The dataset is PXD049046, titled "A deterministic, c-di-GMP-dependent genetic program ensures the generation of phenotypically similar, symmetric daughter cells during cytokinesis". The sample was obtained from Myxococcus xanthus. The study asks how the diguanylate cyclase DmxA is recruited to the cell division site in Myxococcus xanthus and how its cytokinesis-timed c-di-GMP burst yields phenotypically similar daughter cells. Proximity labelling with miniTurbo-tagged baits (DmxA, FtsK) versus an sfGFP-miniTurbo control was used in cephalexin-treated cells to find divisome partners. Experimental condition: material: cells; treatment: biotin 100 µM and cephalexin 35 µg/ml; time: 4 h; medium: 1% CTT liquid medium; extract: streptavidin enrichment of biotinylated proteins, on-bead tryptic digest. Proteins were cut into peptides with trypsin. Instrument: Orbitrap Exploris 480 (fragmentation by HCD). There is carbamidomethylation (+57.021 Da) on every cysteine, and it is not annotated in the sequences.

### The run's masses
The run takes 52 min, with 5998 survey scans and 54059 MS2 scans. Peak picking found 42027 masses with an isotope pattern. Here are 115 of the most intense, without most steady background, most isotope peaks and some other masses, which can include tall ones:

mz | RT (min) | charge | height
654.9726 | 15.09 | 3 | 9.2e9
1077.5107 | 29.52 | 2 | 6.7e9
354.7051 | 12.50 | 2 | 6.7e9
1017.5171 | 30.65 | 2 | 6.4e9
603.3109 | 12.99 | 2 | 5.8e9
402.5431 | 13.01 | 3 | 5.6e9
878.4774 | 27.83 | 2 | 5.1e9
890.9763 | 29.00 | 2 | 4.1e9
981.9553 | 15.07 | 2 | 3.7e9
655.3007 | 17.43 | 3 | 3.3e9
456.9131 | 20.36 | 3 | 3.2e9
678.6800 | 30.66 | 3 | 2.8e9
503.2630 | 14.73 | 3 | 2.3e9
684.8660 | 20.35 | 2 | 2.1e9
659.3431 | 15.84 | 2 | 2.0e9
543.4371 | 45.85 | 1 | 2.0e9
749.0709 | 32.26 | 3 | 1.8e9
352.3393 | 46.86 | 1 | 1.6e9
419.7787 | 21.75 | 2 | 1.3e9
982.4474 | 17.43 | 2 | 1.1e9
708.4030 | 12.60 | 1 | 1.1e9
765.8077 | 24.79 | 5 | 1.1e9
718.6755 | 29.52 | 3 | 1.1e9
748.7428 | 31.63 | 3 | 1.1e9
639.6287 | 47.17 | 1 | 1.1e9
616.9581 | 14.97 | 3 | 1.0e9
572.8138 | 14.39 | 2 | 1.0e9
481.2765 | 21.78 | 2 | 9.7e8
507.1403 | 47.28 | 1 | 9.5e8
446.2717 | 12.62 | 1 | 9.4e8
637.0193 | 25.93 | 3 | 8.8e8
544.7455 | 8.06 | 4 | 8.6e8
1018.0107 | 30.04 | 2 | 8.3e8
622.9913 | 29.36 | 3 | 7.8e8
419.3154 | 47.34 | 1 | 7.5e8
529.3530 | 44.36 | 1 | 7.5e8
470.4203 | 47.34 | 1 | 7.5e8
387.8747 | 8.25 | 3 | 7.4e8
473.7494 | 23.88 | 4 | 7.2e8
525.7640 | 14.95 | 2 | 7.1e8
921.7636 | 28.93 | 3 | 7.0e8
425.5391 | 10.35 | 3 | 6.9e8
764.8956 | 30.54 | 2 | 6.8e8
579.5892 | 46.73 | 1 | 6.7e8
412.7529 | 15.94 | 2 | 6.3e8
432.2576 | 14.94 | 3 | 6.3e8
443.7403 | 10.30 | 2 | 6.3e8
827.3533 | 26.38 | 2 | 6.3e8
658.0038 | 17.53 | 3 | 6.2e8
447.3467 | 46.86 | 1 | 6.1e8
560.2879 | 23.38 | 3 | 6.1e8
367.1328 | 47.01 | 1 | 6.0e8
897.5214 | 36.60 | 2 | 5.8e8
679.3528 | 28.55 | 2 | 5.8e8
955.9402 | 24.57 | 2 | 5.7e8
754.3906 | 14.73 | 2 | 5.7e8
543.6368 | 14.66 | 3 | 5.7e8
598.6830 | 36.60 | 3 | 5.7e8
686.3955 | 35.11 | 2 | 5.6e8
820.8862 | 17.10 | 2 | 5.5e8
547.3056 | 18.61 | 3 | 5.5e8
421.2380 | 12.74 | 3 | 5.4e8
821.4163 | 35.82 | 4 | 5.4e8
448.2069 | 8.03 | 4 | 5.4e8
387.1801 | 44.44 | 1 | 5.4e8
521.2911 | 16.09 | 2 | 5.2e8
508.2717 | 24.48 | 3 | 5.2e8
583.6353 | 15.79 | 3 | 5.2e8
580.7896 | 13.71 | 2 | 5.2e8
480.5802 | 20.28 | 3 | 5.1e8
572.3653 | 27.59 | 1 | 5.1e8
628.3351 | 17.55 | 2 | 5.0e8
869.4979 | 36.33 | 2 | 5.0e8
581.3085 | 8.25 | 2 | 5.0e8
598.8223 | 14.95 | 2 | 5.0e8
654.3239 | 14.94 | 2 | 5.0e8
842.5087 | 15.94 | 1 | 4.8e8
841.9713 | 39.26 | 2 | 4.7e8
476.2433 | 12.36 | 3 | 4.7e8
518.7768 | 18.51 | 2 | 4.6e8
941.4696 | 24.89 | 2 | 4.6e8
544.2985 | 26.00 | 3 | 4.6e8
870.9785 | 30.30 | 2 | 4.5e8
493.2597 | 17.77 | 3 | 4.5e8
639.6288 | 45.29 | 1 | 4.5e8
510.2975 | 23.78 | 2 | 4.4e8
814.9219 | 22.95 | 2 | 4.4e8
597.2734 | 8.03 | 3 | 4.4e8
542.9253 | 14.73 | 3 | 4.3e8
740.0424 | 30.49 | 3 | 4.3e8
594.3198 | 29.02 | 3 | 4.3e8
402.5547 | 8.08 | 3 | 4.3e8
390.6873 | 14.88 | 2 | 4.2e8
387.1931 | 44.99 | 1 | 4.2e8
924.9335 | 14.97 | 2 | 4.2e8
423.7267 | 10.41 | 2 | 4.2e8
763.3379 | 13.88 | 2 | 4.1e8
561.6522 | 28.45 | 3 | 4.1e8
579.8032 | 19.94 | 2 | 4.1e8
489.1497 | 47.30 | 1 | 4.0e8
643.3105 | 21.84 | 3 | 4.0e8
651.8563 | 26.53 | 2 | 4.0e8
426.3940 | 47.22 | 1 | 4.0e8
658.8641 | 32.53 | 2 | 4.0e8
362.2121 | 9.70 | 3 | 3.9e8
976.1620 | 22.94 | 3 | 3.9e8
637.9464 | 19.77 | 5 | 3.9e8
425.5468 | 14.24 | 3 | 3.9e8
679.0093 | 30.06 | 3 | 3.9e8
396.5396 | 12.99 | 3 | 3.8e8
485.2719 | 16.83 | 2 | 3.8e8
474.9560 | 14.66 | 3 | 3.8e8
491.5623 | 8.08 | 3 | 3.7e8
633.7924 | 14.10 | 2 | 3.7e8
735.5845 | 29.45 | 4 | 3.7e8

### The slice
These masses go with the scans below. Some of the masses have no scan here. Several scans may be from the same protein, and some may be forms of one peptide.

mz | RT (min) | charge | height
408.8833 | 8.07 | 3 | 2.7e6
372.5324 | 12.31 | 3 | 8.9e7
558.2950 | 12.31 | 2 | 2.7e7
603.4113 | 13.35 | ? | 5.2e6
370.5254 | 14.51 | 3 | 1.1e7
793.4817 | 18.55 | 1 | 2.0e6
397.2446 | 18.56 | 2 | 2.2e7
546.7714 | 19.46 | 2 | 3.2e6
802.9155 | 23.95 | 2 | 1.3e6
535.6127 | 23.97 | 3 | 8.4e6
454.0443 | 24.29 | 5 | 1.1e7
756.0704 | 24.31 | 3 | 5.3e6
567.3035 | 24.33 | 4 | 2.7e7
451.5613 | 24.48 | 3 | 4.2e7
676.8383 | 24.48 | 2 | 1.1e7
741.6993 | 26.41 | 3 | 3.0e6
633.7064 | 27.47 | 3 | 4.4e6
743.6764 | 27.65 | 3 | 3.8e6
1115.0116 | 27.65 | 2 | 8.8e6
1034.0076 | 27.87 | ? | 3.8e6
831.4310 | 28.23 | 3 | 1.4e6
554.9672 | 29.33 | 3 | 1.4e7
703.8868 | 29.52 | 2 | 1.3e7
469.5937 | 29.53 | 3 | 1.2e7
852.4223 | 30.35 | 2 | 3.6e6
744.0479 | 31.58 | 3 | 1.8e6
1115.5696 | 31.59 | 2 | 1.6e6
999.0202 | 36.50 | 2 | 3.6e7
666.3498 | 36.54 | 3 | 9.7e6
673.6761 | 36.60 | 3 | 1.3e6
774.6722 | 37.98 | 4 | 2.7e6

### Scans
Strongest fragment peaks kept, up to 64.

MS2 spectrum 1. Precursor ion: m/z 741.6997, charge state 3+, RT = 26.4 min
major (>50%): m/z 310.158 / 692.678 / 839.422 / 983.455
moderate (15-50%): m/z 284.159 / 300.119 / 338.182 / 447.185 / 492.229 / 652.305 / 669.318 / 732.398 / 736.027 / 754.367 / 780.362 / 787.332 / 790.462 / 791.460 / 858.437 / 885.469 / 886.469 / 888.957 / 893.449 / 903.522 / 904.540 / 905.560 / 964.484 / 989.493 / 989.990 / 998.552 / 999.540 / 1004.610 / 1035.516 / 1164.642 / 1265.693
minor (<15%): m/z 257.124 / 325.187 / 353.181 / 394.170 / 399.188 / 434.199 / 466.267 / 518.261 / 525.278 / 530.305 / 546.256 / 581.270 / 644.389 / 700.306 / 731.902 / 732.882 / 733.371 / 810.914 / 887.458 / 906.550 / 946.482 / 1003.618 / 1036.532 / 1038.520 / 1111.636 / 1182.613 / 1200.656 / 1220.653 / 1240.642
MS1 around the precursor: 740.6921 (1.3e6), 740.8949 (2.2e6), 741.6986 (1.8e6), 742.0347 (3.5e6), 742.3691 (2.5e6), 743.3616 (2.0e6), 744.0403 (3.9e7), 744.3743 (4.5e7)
Leading candidate: FPSDVGLGIK(bio)PVSHEGSDR - highly likely, 90%
Protein: Isocitrate dehydrogenase [NADP] (icd, Q1D6J3)
Peaks accounted for: [(434.199, "y4"), (700.306, "y6"), (787.332, "y7"), (394.170, "y7^2+"), (983.455, "y9"), (492.229, "y9^2+"), (669.318, "y10^2+"), (754.367, "y12^2+"), (810.914, "y13^2+"), (839.422, "y14^2+"), (888.957, "y15^2+"), (946.482, "y16^2+"), (989.990, "y17^2+"), (1038.520, "y18^2+"), (692.678, "y18^3+"), (447.185, "b4"), (546.256, "b5"), (886.469, "b9"), (1240.642, "b10"), (518.261, "a5"), (736.027, "parent-NH3^3+"), (284.159, "int PVS"), (300.119, "int PSD"), (399.188, "int PSDV")]

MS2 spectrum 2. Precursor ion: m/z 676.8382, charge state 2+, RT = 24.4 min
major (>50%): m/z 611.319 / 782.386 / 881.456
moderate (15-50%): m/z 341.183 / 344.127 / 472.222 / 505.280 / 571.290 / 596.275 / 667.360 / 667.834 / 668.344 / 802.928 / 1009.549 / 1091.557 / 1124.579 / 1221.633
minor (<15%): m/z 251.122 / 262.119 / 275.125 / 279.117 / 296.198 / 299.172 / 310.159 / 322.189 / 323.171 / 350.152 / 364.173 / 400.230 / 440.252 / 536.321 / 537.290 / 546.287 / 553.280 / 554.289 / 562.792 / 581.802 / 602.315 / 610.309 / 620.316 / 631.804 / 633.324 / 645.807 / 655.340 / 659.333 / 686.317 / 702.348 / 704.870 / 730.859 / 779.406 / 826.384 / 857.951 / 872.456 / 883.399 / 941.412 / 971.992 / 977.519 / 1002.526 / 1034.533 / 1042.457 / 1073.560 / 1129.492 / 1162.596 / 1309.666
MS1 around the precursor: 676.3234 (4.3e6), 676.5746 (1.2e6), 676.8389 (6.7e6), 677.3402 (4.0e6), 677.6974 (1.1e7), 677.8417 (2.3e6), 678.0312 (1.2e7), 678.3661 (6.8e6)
Leading candidate: MPDKVDMTIFR - almost certain, 99%
Protein: Isocitrate dehydrogenase [NADP] (icd, Q1D6J3)
Peaks accounted for: [(322.189, "y2"), (536.321, "y4"), (667.360, "y5"), (782.386, "y6"), (881.456, "y7"), (1009.549, "y8"), (505.280, "y8^2+"), (1124.579, "y9"), (562.792, "y9^2+"), (1221.633, "y10"), (611.319, "y10^2+"), (344.127, "b3"), (472.222, "b4"), (571.290, "b5"), (686.317, "b6"), (602.315, "y10-H2O^2+"), (553.280, "b5-H2O"), (667.834, "parent-H2O^2+"), (341.183, "int PDK"), (440.252, "int PDKV")]
Looks chimeric with: ANLQPVVFAGGPTLEHPQR, charge 3, m/z 677.70; its peaks: b3 299.172, y3 400.230, y4 537.290, y8 977.519, y9 1034.533, y10 1091.557, y11 1162.596, y12 1309.666

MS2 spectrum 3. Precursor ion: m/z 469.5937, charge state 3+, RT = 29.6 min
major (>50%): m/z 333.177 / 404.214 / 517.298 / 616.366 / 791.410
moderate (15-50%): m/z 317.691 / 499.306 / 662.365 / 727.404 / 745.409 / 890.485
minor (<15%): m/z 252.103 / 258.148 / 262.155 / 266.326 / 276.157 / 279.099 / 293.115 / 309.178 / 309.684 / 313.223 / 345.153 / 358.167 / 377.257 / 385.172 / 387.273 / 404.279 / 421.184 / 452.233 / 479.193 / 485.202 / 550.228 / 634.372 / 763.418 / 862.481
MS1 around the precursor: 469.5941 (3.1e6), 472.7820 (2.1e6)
Leading candidate: KIAWYEVLAGEK - almost certain, 99%
Protein: Isocitrate dehydrogenase [NADP] (icd, Q1D6J3)
Peaks accounted for: [(276.157, "y2"), (333.177, "y3"), (404.214, "y4"), (517.298, "y5"), (616.366, "y6"), (745.409, "y7"), (313.223, "b3"), (499.306, "b4"), (662.365, "b5"), (791.410, "b6"), (890.485, "b7"), (258.148, "y2-H2O"), (727.404, "y7-H2O"), (634.372, "a5"), (763.418, "a6"), (862.481, "a7"), (293.115, "int YE"), (479.193, "int WYE"), (550.228, "int AWYE")]

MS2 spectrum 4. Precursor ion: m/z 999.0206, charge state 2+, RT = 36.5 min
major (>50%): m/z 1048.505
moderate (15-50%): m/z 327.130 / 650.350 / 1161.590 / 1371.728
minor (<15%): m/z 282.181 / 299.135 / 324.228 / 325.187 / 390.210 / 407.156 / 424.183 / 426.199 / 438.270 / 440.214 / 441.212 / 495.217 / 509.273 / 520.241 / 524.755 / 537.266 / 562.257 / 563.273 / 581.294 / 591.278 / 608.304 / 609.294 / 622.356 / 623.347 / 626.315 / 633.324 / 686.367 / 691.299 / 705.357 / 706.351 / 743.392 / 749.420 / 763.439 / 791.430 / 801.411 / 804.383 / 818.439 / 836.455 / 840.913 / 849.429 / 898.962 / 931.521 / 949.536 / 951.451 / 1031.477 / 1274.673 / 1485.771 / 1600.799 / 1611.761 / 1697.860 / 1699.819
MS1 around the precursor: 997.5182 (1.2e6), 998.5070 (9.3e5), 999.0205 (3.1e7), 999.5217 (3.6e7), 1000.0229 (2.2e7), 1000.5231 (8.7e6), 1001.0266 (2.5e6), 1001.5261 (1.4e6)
Leading candidate: LSVPDNPIIPFIEGDGTGR - almost certain, 99%
Protein: Isocitrate dehydrogenase [NADP] (icd, Q1D6J3)
Peaks accounted for: [(390.210, "y4"), (562.257, "y6"), (691.299, "y7"), (804.383, "y8"), (951.451, "y9"), (1048.505, "y10"), (524.755, "y10^2+"), (1161.590, "y11"), (581.294, "y11^2+"), (1274.673, "y12"), (1371.728, "y13"), (686.367, "y13^2+"), (1485.771, "y14"), (743.392, "y14^2+"), (1600.799, "y15"), (1697.860, "y16"), (849.429, "y16^2+"), (898.962, "y17^2+"), (626.315, "b6"), (836.455, "b8"), (949.536, "b9"), (1031.477, "y10-NH3"), (840.913, "y16-NH3^2+"), (282.181, "b3-H2O"), (608.304, "b6-H2O"), (609.294, "b6-NH3"), (705.357, "b7-H2O"), (818.439, "b8-H2O"), (931.521, "b9-H2O"), (324.228, "int PII"), (325.187, "int NPI"), (327.130, "int PDN"), (424.183, "int PDNP"), (426.199, "int VPDN"), (438.270, "int NPII"), (440.214, "int DNPI"), (537.266, "int PDNPI"), (650.350, "int PDNPII")]

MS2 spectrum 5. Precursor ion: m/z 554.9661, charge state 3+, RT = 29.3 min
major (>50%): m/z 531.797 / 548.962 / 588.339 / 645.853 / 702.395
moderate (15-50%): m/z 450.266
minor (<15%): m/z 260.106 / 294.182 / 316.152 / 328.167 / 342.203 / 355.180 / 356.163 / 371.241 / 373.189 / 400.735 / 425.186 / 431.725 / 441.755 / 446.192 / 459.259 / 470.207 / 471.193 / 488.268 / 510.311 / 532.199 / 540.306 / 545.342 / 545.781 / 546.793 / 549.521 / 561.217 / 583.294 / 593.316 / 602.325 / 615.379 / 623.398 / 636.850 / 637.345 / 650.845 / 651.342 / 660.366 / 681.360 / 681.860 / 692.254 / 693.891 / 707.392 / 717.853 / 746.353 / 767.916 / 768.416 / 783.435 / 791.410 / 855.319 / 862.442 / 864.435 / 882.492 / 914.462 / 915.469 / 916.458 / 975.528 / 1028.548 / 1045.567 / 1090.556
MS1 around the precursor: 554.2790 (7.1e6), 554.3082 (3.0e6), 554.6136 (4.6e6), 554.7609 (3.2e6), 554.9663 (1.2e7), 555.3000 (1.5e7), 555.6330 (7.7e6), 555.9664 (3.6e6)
Leading candidate: QMLDLYVCLRPVR - almost certain, 99%
Protein: Isocitrate dehydrogenase [NADP] (icd, Q1D6J3)
Peaks accounted for: [(371.241, "y3"), (400.735, "y6^2+"), (450.266, "y7^2+"), (531.797, "y8^2+"), (588.339, "y9^2+"), (645.853, "y10^2+"), (702.395, "y11^2+"), (767.916, "y12^2+"), (260.106, "b2"), (373.189, "b3"), (510.311, "y4-NH3"), (623.398, "y5-NH3"), (783.435, "y6-NH3"), (882.492, "y7-NH3"), (441.755, "y7-NH3^2+"), (1045.567, "y8-NH3"), (636.850, "y10-H2O^2+"), (637.345, "y10-NH3^2+"), (355.180, "b3-H2O"), (356.163, "b3-NH3"), (470.207, "b4-H2O"), (471.193, "b4-NH3"), (583.294, "b5-H2O"), (746.353, "b6-H2O"), (548.962, "parent-H2O^3+"), (342.203, "int LDL"), (768.416, "y12^2+ iso1")]
Looks chimeric with: DKSDDMYASIDLAMDKIER, charge 4, m/z 554.76; its peaks: y4 545.342, b5 561.217, y5 660.366, b6 692.254, y6 791.410, b7 855.319, y7 862.442, y8 975.528, y9 1090.556

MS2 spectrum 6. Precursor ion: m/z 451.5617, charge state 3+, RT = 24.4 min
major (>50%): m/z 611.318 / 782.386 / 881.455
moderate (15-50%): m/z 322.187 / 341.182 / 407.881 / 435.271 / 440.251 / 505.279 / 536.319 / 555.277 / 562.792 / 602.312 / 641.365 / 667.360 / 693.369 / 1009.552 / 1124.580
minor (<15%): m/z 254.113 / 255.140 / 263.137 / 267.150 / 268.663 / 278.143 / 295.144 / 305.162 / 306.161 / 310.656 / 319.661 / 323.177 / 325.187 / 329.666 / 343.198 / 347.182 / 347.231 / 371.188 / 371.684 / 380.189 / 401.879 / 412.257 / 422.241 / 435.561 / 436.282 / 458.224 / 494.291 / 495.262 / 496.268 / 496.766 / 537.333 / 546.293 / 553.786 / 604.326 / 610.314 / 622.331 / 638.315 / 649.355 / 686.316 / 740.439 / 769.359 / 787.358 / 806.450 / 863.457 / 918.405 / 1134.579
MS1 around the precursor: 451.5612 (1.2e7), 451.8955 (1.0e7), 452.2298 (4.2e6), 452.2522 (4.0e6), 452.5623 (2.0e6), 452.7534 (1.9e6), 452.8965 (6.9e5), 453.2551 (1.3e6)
The same neutral mass as scan 2, at another charge and at about the same time. Shared peaks include that scan's y5, y6, y7, y8, y8^2+, y9, y9^2+ and y10^2+.
Leading candidate: MPDKVDMTIFR - almost certain, 99%
Protein: Isocitrate dehydrogenase [NADP] (icd, Q1D6J3)
Peaks accounted for: [(322.187, "y2"), (435.271, "y3"), (536.319, "y4"), (268.663, "y4^2+"), (667.360, "y5"), (782.386, "y6"), (881.455, "y7"), (1009.552, "y8"), (505.279, "y8^2+"), (1124.580, "y9"), (562.792, "y9^2+"), (611.318, "y10^2+"), (407.881, "y10^3+"), (686.316, "b6"), (918.405, "b8"), (305.162, "y2-NH3"), (649.355, "y5-H2O"), (496.766, "y8-NH3^2+"), (553.786, "y9-H2O^2+"), (602.312, "y10-H2O^2+"), (341.182, "int PDK"), (343.198, "int DKV"), (440.251, "int PDKV"), (458.224, "int DKVD"), (555.277, "int PDKVD")]

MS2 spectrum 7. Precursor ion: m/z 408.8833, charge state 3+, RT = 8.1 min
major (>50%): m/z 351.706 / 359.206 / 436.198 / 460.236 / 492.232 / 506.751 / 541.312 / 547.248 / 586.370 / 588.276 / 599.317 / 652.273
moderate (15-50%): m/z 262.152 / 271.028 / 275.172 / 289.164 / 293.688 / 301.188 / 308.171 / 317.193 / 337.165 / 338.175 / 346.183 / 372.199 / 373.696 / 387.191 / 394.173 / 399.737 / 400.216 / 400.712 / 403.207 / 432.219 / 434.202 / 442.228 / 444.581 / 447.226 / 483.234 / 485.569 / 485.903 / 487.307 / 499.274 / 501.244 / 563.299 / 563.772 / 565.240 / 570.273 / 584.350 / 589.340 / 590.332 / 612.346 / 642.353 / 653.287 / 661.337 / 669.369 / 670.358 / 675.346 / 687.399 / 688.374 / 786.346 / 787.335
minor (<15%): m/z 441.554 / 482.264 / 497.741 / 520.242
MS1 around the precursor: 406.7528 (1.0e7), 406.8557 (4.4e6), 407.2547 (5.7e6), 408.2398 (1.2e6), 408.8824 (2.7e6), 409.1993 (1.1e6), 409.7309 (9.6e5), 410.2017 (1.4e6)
Leading candidate: IKPVSHEGSDR - less likely, 25%
Protein: Isocitrate dehydrogenase [NADP] (icd, Q1D6J3), if the peptide is right
Peaks accounted for: [(434.202, "y4"), (787.335, "y7"), (394.173, "y7^2+"), (492.232, "y9^2+"), (483.234, "y9-H2O^2+"), (403.207, "parent-NH3^3+")]

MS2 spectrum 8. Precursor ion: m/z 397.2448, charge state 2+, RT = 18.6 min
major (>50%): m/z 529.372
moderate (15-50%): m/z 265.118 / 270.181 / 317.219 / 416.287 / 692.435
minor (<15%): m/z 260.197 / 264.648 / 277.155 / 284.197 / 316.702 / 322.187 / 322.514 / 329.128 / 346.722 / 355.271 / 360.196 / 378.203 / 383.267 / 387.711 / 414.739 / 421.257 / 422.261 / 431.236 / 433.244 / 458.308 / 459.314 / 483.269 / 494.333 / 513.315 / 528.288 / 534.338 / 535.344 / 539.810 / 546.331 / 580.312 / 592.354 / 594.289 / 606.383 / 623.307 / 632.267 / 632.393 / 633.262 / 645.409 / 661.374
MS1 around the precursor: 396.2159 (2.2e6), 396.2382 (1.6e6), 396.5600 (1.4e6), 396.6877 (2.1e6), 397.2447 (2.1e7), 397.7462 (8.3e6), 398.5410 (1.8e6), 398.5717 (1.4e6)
Leading candidate: TYLVGIK - almost certain, 99%
Protein: Isocitrate dehydrogenase [NADP] (icd, Q1D6J3)
Peaks accounted for: [(260.197, "y2"), (317.219, "y3"), (416.287, "y4"), (529.372, "y5"), (692.435, "y6"), (346.722, "y6^2+"), (265.118, "b2"), (378.203, "b3"), (360.196, "b3-H2O"), (270.181, "int LVG"), (277.155, "int YL"), (383.267, "int LVGI"), (433.244, "int YLVG")]

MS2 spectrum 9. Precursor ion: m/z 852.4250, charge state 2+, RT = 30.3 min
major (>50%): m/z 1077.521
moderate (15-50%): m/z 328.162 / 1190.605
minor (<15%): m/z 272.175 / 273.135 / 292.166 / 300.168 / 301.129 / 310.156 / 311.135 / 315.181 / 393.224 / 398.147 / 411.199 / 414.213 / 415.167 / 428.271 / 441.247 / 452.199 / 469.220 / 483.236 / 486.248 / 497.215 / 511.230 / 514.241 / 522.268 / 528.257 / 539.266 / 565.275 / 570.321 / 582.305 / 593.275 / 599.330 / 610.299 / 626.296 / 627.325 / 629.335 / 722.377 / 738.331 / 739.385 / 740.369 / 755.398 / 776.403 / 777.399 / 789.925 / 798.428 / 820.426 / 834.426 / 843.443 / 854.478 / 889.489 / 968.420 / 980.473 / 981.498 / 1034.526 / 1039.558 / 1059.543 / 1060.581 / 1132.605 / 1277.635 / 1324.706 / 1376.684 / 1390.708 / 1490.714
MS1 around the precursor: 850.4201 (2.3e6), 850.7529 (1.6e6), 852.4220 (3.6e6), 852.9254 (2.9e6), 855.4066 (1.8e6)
Leading candidate: VNNWLPEETVEAFR - almost certain, 99%
Protein: Isocitrate dehydrogenase [NADP] (icd, Q1D6J3)
Peaks accounted for: [(393.224, "y3"), (522.268, "y4"), (722.377, "y6"), (980.473, "y8"), (1077.521, "y9"), (539.266, "y9^2+"), (1190.605, "y10"), (1376.684, "y11"), (328.162, "b3"), (514.241, "b4"), (627.325, "b5"), (311.135, "b3-NH3"), (497.215, "b4-NH3"), (610.299, "b5-NH3"), (300.168, "a3"), (486.248, "a4"), (599.330, "a5"), (273.135, "int NW-CO"), (301.129, "int NW"), (414.213, "int NWL"), (528.257, "int NNWL")]

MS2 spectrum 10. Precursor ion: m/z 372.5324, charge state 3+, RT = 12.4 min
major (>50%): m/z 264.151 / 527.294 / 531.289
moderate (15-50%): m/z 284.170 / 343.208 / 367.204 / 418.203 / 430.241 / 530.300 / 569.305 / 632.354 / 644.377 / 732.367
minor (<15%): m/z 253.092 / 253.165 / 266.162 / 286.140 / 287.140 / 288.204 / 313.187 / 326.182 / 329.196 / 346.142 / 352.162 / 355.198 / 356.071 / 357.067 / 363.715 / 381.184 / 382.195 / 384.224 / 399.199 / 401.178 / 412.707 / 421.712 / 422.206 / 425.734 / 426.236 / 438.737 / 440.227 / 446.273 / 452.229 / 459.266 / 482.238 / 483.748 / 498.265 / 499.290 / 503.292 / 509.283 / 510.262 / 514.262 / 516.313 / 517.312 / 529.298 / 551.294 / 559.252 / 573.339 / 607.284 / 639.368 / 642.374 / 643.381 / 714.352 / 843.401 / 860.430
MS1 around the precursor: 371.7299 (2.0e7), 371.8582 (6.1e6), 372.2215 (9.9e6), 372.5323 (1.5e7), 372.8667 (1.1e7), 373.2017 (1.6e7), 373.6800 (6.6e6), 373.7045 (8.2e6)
Leading candidate: AAIQYAVDHK - almost certain, 99%
Protein: Isocitrate dehydrogenase [NADP] (icd, Q1D6J3)
Peaks accounted for: [(284.170, "y2"), (399.199, "y3"), (498.265, "y4"), (569.305, "y5"), (732.367, "y6"), (860.430, "y7"), (384.224, "b4"), (266.162, "y2-H2O"), (381.184, "y3-H2O"), (551.294, "y5-H2O"), (714.352, "y6-H2O"), (843.401, "y7-NH3"), (421.712, "y7-H2O^2+"), (422.206, "y7-NH3^2+"), (514.262, "y9-NH3^2+"), (286.140, "int AVD"), (313.187, "int AIQ"), (352.162, "int VDH")]

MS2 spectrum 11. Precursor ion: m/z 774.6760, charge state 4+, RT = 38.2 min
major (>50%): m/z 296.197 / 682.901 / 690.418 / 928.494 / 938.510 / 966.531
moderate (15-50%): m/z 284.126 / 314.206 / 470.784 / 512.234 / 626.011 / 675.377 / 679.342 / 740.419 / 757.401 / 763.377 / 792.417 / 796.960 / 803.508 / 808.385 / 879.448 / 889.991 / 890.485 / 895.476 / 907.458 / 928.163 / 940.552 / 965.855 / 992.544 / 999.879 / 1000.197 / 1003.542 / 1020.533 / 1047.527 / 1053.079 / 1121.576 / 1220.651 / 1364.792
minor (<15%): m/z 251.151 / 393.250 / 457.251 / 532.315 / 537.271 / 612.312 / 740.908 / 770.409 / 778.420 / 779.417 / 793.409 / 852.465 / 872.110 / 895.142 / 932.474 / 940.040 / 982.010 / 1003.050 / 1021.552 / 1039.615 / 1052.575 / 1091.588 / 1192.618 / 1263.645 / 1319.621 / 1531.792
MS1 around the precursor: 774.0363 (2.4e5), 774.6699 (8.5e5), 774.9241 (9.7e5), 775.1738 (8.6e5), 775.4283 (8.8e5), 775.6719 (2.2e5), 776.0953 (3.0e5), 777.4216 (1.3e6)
Leading candidate: VTIVEAEHIVEPGELDPDLVHIPSIFVK - highly likely, 90%
Protein: Succinyl-CoA--3-ketoacid-CoA transferase (BHS09_18695, A0A4Y6AIB6)
Peaks accounted for: [(393.250, "y3"), (690.418, "y6"), (803.508, "y7"), (940.552, "y8"), (470.784, "y8^2+"), (1039.615, "y9"), (1364.792, "y12"), (682.901, "y12^2+"), (740.419, "y13^2+"), (796.960, "y14^2+"), (889.991, "y16^2+"), (938.510, "y17^2+"), (626.011, "y17^3+"), (1003.050, "y18^2+"), (1052.575, "y19^2+"), (895.142, "y24^3+"), (928.163, "y25^3+"), (965.855, "y26^3+"), (314.206, "b3"), (879.448, "b8"), (992.544, "b9"), (1091.588, "b10"), (1220.651, "b11"), (852.465, "y15-H2O^2+"), (296.197, "b3-H2O"), (770.409, "parent-NH3^4+"), (251.151, "int HI"), (284.126, "int EPG"), (512.234, "int PGELD"), (890.485, "y16^2+ iso1"), (895.476, "y24^3+ iso1"), (928.494, "y25^3+ iso1"), (1053.079, "y19^2+ iso1")]

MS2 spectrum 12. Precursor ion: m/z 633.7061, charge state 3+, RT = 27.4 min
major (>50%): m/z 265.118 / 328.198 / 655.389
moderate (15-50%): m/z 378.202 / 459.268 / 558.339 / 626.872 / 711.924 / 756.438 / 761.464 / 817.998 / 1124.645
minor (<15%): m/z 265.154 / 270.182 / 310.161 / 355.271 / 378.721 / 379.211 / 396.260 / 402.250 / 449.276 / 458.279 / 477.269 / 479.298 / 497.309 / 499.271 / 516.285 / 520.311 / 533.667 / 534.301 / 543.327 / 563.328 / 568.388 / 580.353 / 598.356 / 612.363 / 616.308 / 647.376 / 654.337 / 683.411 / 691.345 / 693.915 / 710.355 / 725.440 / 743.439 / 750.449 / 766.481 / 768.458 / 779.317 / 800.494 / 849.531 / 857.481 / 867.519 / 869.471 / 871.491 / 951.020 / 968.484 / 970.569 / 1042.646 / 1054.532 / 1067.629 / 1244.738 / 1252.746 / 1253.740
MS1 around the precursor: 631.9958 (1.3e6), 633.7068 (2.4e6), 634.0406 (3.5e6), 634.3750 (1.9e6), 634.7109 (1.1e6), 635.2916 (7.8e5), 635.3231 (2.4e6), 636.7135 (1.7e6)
Leading candidate: TYLVGIKGPLTTPVGGGIR - almost certain, 99%
Protein: Isocitrate dehydrogenase [NADP] (icd, Q1D6J3)
Peaks accounted for: [(402.250, "y4"), (459.268, "y5"), (558.339, "y6"), (655.389, "y7"), (328.198, "y7^2+"), (756.438, "y8"), (378.721, "y8^2+"), (857.481, "y9"), (970.569, "y10"), (1067.629, "y11"), (1124.645, "y12"), (1252.746, "y13"), (626.872, "y13^2+"), (683.411, "y14^2+"), (711.924, "y15^2+"), (761.464, "y16^2+"), (817.998, "y17^2+"), (265.118, "b2"), (378.202, "b3"), (477.269, "b4"), (534.301, "b5"), (647.376, "b6"), (1042.646, "b10"), (1244.738, "b12"), (516.285, "b5-H2O"), (563.328, "b11-H2O^2+"), (449.276, "a4"), (270.182, "int LVG"), (396.260, "int IKGP"), (1253.740, "y13 iso1")]

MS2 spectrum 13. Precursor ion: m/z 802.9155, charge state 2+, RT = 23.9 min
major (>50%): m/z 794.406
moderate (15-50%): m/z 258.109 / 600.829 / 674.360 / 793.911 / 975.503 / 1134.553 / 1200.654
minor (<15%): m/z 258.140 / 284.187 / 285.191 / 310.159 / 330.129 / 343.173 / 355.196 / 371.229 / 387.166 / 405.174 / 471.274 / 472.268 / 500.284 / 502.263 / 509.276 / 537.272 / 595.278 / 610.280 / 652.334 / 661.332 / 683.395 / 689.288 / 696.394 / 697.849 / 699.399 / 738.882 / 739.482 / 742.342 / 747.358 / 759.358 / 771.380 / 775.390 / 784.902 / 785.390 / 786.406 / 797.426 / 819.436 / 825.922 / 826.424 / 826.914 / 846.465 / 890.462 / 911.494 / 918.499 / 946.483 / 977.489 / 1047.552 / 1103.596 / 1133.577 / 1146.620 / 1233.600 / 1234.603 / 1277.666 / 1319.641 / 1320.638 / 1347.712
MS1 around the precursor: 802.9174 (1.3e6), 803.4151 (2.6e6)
Leading candidate: QEFPKEFGK(bio)IR - highly likely, 85%
Protein: Isocitrate dehydrogenase [NADP] (icd, Q1D6J3)
Peaks accounted for: [(699.399, "y4"), (846.465, "y5"), (975.503, "y6"), (1103.596, "y7"), (1200.654, "y8"), (600.829, "y8^2+"), (1347.712, "y9"), (674.360, "y9^2+"), (738.882, "y10^2+"), (258.109, "b2"), (405.174, "b3"), (759.358, "b6"), (387.166, "b3-H2O"), (742.342, "b6-NH3"), (793.911, "parent-H2O^2+"), (794.406, "parent-NH3^2+"), (355.196, "int PKE"), (502.263, "int EFPK")]

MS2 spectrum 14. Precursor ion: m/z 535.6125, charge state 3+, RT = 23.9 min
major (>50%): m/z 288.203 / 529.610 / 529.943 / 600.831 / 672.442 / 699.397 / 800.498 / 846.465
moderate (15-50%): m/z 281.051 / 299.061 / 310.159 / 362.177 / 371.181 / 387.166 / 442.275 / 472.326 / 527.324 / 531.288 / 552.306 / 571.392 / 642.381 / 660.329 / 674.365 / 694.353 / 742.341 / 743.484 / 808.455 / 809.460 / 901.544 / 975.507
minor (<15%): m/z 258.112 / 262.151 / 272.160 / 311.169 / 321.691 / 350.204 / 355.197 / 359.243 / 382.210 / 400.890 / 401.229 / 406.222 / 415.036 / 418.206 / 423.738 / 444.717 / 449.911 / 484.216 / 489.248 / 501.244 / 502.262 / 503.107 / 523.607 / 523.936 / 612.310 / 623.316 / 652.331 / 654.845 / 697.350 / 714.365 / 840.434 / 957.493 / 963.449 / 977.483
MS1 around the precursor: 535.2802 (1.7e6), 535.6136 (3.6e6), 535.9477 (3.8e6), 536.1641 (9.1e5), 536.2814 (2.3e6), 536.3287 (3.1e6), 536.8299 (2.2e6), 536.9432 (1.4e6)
Same neutral mass as scan 13, in a different charge state and at about the same time. The peaks in common include that scan's b2, y4, y5, y6, y8^2+ and y9^2+.
Leading candidate: QEFPKEFGK(bio)IR - highly likely, 90%
Protein: Isocitrate dehydrogenase [NADP] (icd, Q1D6J3)
Peaks accounted for: [(288.203, "y2"), (642.381, "y3"), (321.691, "y3^2+"), (699.397, "y4"), (350.204, "y4^2+"), (846.465, "y5"), (423.738, "y5^2+"), (975.507, "y6"), (552.306, "y7^2+"), (600.831, "y8^2+"), (400.890, "y8^3+"), (674.365, "y9^2+"), (449.911, "y9^3+"), (258.112, "b2"), (963.449, "b8"), (957.493, "y6-H2O"), (387.166, "b3-H2O"), (484.216, "b4-H2O"), (612.310, "b5-H2O"), (742.341, "b6-NH3"), (371.181, "b6-H2O^2+"), (444.717, "b7-H2O^2+"), (529.610, "parent-H2O^3+"), (529.943, "parent-NH3^3+"), (355.197, "int PKE"), (502.262, "int EFPK")]

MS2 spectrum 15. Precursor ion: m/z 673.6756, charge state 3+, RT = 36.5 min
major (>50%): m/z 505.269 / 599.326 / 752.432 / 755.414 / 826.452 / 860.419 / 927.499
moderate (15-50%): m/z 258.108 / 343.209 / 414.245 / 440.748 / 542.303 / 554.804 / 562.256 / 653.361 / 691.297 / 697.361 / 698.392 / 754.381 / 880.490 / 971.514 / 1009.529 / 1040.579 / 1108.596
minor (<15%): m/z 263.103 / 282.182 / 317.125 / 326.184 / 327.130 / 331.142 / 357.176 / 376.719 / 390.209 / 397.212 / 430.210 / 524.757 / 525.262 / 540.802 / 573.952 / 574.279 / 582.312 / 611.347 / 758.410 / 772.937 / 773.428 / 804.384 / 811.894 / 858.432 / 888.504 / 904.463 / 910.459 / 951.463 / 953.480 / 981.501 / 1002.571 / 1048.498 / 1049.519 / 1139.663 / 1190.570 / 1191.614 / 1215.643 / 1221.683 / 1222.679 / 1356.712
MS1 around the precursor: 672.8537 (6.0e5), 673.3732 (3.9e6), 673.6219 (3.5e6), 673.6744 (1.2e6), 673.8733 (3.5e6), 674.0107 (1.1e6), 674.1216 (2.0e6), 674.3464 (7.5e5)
Leading candidate: unidentified

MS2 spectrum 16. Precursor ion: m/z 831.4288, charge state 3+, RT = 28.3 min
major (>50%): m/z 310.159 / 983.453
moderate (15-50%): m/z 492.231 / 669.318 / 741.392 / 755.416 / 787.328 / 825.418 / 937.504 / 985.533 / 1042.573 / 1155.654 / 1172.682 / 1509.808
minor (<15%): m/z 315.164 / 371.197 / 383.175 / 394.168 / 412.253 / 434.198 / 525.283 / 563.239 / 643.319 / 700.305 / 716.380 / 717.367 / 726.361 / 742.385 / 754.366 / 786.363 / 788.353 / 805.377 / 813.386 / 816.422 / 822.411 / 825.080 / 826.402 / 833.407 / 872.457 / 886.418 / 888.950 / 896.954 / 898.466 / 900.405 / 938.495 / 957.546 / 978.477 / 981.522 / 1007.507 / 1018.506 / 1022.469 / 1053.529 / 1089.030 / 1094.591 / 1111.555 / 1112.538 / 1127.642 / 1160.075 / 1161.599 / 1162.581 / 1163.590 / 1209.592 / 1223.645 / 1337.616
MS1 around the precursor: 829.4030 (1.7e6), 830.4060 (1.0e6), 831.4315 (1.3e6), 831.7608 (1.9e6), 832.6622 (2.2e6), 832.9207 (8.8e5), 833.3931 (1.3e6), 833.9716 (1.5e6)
Compared with scan 1, the neutral mass is about 269.19 Da heavier. Shared peaks include scan 1's y6, y7, y7^2+, y9, y9^2+, y10^2+, y12^2+ and y15^2+. Shifted by that mass: scan 1's b4 to 716.380 (b6 here), b9 to 1155.654 (b11 here), b10 to 1509.808 (b12 here).
Leading candidate: IRFPSDVGLGIK(bio)PVSHEGSDR - highly likely, 90%
Protein: Isocitrate dehydrogenase [NADP] (icd, Q1D6J3)
Peaks accounted for: [(434.198, "y4"), (563.239, "y5"), (700.305, "y6"), (787.328, "y7"), (394.168, "y7^2+"), (886.418, "y8"), (983.453, "y9"), (492.231, "y9^2+"), (1337.616, "y10"), (669.318, "y10^2+"), (754.366, "y12^2+"), (888.950, "y15^2+"), (716.380, "b6"), (872.457, "b8"), (985.533, "b9"), (1042.573, "b10"), (1155.654, "b11"), (1509.808, "b12"), (755.416, "b12^2+"), (957.546, "a9"), (825.418, "parent-H2O^3+"), (525.283, "int GIK(bio)")]

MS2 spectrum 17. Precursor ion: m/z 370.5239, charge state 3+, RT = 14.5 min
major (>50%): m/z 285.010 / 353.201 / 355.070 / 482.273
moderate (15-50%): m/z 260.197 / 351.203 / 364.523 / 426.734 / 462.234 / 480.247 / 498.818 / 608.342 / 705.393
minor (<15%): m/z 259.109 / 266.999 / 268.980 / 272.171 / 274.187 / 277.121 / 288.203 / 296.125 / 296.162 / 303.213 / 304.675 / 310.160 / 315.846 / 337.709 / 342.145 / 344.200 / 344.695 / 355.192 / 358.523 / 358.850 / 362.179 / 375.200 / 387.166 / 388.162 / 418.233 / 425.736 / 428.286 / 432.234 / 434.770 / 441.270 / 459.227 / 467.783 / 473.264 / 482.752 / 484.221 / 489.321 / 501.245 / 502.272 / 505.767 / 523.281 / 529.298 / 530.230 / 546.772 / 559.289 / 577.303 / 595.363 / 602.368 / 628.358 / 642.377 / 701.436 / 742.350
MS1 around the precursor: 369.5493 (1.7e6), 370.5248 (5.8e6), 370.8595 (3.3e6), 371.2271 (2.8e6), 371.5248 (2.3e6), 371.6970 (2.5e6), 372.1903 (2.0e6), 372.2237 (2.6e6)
Against scan 14, this peptide measures about 495.27 Da lighter. Shifted by that mass, divided by the ion's charge: that scan's y5 to 351.203 (y3 here), y6 to 480.247 (y4 here), y7^2+ to 304.675 (y5^2+ here), y8^2+ to 353.201 (y6^2+ here), y9^2+ to 426.734 (y7^2+ here).
Leading candidate: QEFPKEFGK - almost certain, 98%
Protein: Isocitrate dehydrogenase [NADP] (icd, Q1D6J3)
Peaks accounted for: [(351.203, "y3"), (480.247, "y4"), (608.342, "y5"), (304.675, "y5^2+"), (705.393, "y6"), (353.201, "y6^2+"), (426.734, "y7^2+"), (462.234, "y4-H2O"), (296.162, "y5-NH3^2+"), (387.166, "b3-H2O"), (484.221, "b4-H2O"), (364.523, "parent-H2O^3+"), (259.109, "int EF-H2O"), (277.121, "int EF"), (559.289, "int PKEFG")]

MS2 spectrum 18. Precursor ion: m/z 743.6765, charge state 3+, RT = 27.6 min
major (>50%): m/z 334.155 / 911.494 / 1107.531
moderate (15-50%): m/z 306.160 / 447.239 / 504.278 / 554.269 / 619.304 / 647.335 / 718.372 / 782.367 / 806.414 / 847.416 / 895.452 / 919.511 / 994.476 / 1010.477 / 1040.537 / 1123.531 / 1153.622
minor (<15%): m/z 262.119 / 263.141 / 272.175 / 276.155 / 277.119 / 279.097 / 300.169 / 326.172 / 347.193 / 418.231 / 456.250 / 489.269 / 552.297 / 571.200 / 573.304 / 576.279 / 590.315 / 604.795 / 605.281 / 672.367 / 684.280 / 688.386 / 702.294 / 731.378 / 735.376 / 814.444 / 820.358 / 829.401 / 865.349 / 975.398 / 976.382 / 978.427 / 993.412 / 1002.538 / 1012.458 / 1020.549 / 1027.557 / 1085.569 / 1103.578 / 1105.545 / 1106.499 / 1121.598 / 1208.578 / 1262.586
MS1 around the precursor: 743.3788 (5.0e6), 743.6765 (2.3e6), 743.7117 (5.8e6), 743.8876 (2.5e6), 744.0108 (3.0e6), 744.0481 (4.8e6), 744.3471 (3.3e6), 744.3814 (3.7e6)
Leading candidate: ENTEDIYAGIEFEAGTAAAEK - almost certain, 99%
Protein: Isocitrate dehydrogenase [NADP] (icd, Q1D6J3)
Peaks accounted for: [(276.155, "y2"), (347.193, "y3"), (418.231, "y4"), (489.269, "y5"), (590.315, "y6"), (647.335, "y7"), (718.372, "y8"), (847.416, "y9"), (994.476, "y10"), (1123.531, "y11"), (702.294, "b6"), (993.412, "b9"), (1106.499, "b10"), (829.401, "y9-H2O"), (571.200, "b5-H2O"), (684.280, "b6-H2O"), (975.398, "b9-H2O"), (976.382, "b9-NH3")]
Looks chimeric with: GEGIQHLALTTPDIYDTVER, charge 3, m/z 743.38; its peaks: y4 504.278, y5 619.304, b7 735.376, y6 782.367, b8 806.414, y7 895.452, y8 1010.477, b10 1020.549, y9 1107.531, b11 1121.598, y10 1208.578

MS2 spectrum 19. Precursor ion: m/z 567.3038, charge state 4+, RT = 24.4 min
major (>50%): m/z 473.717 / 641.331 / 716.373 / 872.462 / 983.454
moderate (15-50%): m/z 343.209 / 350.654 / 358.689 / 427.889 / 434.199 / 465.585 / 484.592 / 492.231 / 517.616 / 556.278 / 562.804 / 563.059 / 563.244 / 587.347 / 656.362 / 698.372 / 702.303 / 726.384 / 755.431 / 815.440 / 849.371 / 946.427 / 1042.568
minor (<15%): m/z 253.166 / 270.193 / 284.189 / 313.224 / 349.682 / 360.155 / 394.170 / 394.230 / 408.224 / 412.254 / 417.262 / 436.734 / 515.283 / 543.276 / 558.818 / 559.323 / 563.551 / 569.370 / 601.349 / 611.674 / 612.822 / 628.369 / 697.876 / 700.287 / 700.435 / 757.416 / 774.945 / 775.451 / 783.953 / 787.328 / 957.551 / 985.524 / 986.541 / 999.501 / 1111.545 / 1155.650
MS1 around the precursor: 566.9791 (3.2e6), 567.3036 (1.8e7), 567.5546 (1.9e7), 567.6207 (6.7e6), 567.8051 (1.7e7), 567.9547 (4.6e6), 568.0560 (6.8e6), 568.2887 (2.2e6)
Against scan 16, the neutral mass is about 226.08 Da lighter. Recurring here: scan 16's b10, b11, y4, y5, y7, y7^2+, y9 and y9^2+. Shifted by that mass, divided by the ion's charge: scan 16's y10 to 1111.545, y10^2+ to 556.278, y12^2+ to 641.331.
Leading candidate: IRFPSDVGLGIKPVSHEGSDR - almost certain, 99%
Protein: Isocitrate dehydrogenase [NADP] (icd, Q1D6J3)
Peaks accounted for: [(434.199, "y4"), (563.244, "y5"), (350.654, "y6^2+"), (787.328, "y7"), (394.170, "y7^2+"), (983.454, "y9"), (492.231, "y9^2+"), (1111.545, "y10"), (556.278, "y10^2+"), (612.822, "y11^2+"), (641.331, "y12^2+"), (427.889, "y12^3+"), (697.876, "y13^2+"), (465.585, "y13^3+"), (726.384, "y14^2+"), (484.592, "y14^3+"), (517.616, "y15^3+"), (270.193, "b2"), (417.262, "b3"), (601.349, "b5"), (716.373, "b6"), (358.689, "b6^2+"), (815.440, "b7"), (408.224, "b7^2+"), (872.462, "b8"), (436.734, "b8^2+"), (1042.568, "b10"), (1155.650, "b11"), (783.953, "b15^2+"), (611.674, "b17^3+"), (360.155, "y3-NH3"), (253.166, "b2-NH3"), (349.682, "b6-H2O^2+"), (774.945, "b15-H2O^2+"), (562.804, "parent-H2O^4+"), (412.254, "int KPVS"), (563.059, "parent-H2O^4+ iso1"), (698.372, "y13^2+ iso1"), (775.451, "b15-H2O^2+ iso1")]

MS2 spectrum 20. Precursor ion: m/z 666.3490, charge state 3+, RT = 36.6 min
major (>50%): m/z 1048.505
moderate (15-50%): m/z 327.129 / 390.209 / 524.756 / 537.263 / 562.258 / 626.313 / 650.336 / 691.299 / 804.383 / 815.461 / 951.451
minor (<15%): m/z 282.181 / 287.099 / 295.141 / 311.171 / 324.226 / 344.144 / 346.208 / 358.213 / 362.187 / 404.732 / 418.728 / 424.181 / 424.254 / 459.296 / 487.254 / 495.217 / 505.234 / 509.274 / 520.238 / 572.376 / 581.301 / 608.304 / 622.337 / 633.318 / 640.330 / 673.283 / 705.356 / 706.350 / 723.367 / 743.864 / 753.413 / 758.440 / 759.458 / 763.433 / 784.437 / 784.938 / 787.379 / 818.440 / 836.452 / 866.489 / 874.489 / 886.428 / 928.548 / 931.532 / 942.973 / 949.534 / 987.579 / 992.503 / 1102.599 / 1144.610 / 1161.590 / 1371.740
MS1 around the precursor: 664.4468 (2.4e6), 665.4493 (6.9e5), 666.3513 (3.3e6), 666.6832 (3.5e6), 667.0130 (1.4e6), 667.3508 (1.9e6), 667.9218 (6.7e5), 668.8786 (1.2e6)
The same neutral mass as scan 4, in a different charge state and at about the same time. Shared peaks include scan 4's y6, y7, y8, y9, y10, y10^2+, y11 and y11^2+.
Leading candidate: LSVPDNPIIPFIEGDGTGR - almost certain, 99%
Protein: Isocitrate dehydrogenase [NADP] (icd, Q1D6J3)
Peaks accounted for: [(390.209, "y4"), (505.234, "y5"), (562.258, "y6"), (691.299, "y7"), (804.383, "y8"), (951.451, "y9"), (1048.505, "y10"), (524.756, "y10^2+"), (1161.590, "y11"), (581.301, "y11^2+"), (626.313, "b6"), (723.367, "b7"), (836.452, "b8"), (949.534, "b9"), (673.283, "y7-H2O"), (282.181, "b3-H2O"), (608.304, "b6-H2O"), (705.356, "b7-H2O"), (818.440, "b8-H2O"), (931.532, "b9-H2O"), (324.226, "int PII"), (327.129, "int PDN"), (358.213, "int IPF"), (424.181, "int PDNP"), (487.254, "int PFIE"), (537.263, "int PDNPI")]

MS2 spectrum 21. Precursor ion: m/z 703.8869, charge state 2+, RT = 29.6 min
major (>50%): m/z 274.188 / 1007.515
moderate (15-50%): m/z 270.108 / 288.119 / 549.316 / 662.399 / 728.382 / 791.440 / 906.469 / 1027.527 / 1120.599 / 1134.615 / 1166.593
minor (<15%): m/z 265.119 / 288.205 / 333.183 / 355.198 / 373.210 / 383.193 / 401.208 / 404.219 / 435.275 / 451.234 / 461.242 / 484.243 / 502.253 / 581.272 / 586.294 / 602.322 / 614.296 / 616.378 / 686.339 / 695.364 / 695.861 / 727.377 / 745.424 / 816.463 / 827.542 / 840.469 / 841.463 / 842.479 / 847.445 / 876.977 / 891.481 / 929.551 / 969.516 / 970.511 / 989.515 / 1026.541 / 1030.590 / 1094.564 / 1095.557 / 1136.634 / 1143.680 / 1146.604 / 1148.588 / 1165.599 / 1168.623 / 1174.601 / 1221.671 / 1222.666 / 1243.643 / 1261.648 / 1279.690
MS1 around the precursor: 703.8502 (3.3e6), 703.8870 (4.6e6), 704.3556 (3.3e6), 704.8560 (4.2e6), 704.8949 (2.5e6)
Same neutral mass as scan 3, in a different charge state and at about the same time. The peaks in common include scan 3's y3, y4, y6 and y7.
Leading candidate: KIAWYEVLAGEK - highly likely, 90%
Protein: Isocitrate dehydrogenase [NADP] (icd, Q1D6J3)
Peaks accounted for: [(333.183, "y3"), (404.219, "y4"), (616.378, "y6"), (745.424, "y7"), (373.210, "y7^2+"), (1094.564, "y9"), (1165.599, "y10"), (728.382, "y7-NH3"), (1148.588, "y10-NH3"), (1261.648, "y11-NH3"), (1243.643, "b11-NH3"), (695.364, "parent-NH3^2+"), (695.861, "parent-NH3^2+ iso1")]
Looks chimeric with: IEAHYLLEGFSQ, charge 2, m/z 703.85; its peaks: b4 451.234, b5 614.296, b7 840.469, b8 969.516, b9 1026.541

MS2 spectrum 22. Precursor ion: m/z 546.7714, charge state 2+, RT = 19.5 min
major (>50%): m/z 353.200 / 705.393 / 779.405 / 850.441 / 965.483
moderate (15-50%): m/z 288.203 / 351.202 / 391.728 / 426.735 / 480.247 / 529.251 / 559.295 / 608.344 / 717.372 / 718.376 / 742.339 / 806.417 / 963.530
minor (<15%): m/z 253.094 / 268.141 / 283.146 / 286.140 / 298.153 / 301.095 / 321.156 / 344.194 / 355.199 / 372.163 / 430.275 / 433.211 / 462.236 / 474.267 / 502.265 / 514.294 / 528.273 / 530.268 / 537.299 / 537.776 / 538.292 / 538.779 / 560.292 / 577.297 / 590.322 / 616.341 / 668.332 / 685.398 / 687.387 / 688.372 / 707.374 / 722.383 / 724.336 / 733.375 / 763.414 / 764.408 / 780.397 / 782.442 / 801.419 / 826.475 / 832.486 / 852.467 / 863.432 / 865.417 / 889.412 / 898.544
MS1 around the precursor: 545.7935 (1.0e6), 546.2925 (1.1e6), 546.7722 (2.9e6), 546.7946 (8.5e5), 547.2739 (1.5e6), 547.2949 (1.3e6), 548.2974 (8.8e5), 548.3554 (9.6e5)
Compared with scan 17, this peptide measures about 17.02 Da lighter. Recurring here: scan 17's y3, y4, y5, y6, y6^2+ and y7^2+.
Leading candidate: (pyro)-QEFPKEFGK - almost certain, 99%
Protein: Isocitrate dehydrogenase [NADP] (icd, Q1D6J3)
Peaks accounted for: [(351.202, "y3"), (480.247, "y4"), (608.344, "y5"), (705.393, "y6"), (353.200, "y6^2+"), (852.467, "y7"), (426.735, "y7^2+"), (742.339, "b6"), (889.412, "b7"), (462.236, "y4-H2O"), (590.322, "y5-H2O"), (687.387, "y6-H2O"), (688.372, "y6-NH3"), (344.194, "y6-H2O^2+"), (724.336, "b6-H2O"), (355.199, "int PKE"), (502.265, "int EFPK")]
Looks chimeric with: KLSFGVGVER, charge 2, m/z 546.31; its peaks: y6 616.341, y7 763.414, y8 850.441, y9 963.530

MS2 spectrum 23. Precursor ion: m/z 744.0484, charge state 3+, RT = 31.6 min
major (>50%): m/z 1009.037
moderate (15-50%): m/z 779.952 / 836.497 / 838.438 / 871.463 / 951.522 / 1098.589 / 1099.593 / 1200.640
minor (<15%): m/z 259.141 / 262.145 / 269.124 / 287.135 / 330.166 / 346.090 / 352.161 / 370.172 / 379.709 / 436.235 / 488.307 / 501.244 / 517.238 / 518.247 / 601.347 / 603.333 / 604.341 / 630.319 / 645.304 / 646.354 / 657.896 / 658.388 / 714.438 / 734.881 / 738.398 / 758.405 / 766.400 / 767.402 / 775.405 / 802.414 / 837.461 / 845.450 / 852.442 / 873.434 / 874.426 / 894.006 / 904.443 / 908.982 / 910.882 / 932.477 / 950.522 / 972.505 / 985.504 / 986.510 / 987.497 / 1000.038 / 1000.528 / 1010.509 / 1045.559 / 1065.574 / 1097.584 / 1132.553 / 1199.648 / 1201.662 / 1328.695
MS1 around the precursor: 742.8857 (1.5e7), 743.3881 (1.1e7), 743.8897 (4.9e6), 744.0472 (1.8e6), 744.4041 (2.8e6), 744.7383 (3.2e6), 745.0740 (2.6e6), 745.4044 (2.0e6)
Leading candidate: QFLSGELEVELNPQGTLAER - highly likely, 90%
Protein: Succinyl-CoA--3-ketoacid-CoA transferase (BHS09_18695, A0A4Y6AIB6)
Peaks accounted for: [(646.354, "y6"), (871.463, "y8"), (436.235, "y8^2+"), (985.504, "y9"), (1098.589, "y10"), (775.405, "b7"), (904.443, "b8"), (1132.553, "b10"), (287.135, "y2-NH3"), (986.510, "y9 iso1")]
Looks chimeric with: TGGATFLAYDLIDK, charge 2, m/z 742.89; its peaks: y4 488.307, y5 603.333, y6 766.400, y8 950.522, y9 1097.584

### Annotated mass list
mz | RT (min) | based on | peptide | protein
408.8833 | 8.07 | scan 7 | IKPVSHEGSDR (only a guess) | icd, if the peptide is right
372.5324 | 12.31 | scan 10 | AAIQYAVDHK | icd
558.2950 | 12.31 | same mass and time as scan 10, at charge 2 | AAIQYAVDHK | icd
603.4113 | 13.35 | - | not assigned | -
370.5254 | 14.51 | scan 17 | QEFPKEFGK | icd
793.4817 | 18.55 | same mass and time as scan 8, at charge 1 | TYLVGIK | icd
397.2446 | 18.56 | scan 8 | TYLVGIK | icd
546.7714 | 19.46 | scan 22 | (pyro)-QEFPKEFGK | icd
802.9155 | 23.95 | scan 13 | QEFPKEFGK(bio)IR | icd
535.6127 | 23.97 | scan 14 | QEFPKEFGK(bio)IR | icd
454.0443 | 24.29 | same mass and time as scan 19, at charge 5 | IRFPSDVGLGIKPVSHEGSDR | icd
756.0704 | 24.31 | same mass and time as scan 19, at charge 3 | IRFPSDVGLGIKPVSHEGSDR | icd
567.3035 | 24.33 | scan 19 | IRFPSDVGLGIKPVSHEGSDR | icd
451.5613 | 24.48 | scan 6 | MPDKVDMTIFR | icd
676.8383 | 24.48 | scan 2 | MPDKVDMTIFR | icd
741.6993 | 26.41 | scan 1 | FPSDVGLGIK(bio)PVSHEGSDR | icd
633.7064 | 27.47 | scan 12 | TYLVGIKGPLTTPVGGGIR | icd
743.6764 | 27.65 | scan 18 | ENTEDIYAGIEFEAGTAAAEK | icd
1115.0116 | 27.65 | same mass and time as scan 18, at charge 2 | ENTEDIYAGIEFEAGTAAAEK | icd
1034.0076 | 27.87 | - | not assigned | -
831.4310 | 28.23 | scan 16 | IRFPSDVGLGIK(bio)PVSHEGSDR | icd
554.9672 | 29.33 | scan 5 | QMLDLYVCLRPVR | icd
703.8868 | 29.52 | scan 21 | KIAWYEVLAGEK | icd
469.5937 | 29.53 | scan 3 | KIAWYEVLAGEK | icd
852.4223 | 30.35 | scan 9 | VNNWLPEETVEAFR | icd
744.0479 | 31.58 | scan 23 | QFLSGELEVELNPQGTLAER | Succinyl-CoA--3-ketoacid-CoA transferase (A0A4Y6AIB6)
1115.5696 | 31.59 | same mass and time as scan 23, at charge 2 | QFLSGELEVELNPQGTLAER | Succinyl-CoA--3-ketoacid-CoA transferase (A0A4Y6AIB6)
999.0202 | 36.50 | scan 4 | LSVPDNPIIPFIEGDGTGR | icd
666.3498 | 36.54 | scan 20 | LSVPDNPIIPFIEGDGTGR | icd
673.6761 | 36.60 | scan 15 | not assigned | -
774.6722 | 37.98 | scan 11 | VTIVEAEHIVEPGELDPDLVHIPSIFVK | Succinyl-CoA--3-ketoacid-CoA transferase (A0A4Y6AIB6)

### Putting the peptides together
- Scans 1, 2, 3, 4, 5, 6, 8, 9, 10, 12, 13, 14, 16, 17, 18, 19, 20, 21 and 22: 13 peptides of Isocitrate dehydrogenase [NADP] (icd, Q1D6J3). These scans cover residues 17-35, 58-69, 74-106, 114-126, 137-168, 175-204 and 208-217 of its 432 residues. Scan 7 may belong here too.
- Scans 11 and 23: 2 peptides of Succinyl-CoA--3-ketoacid-CoA transferase (BHS09_18695, A0A4Y6AIB6). These scans cover residues 87-106 and 184-211 of its 232 residues.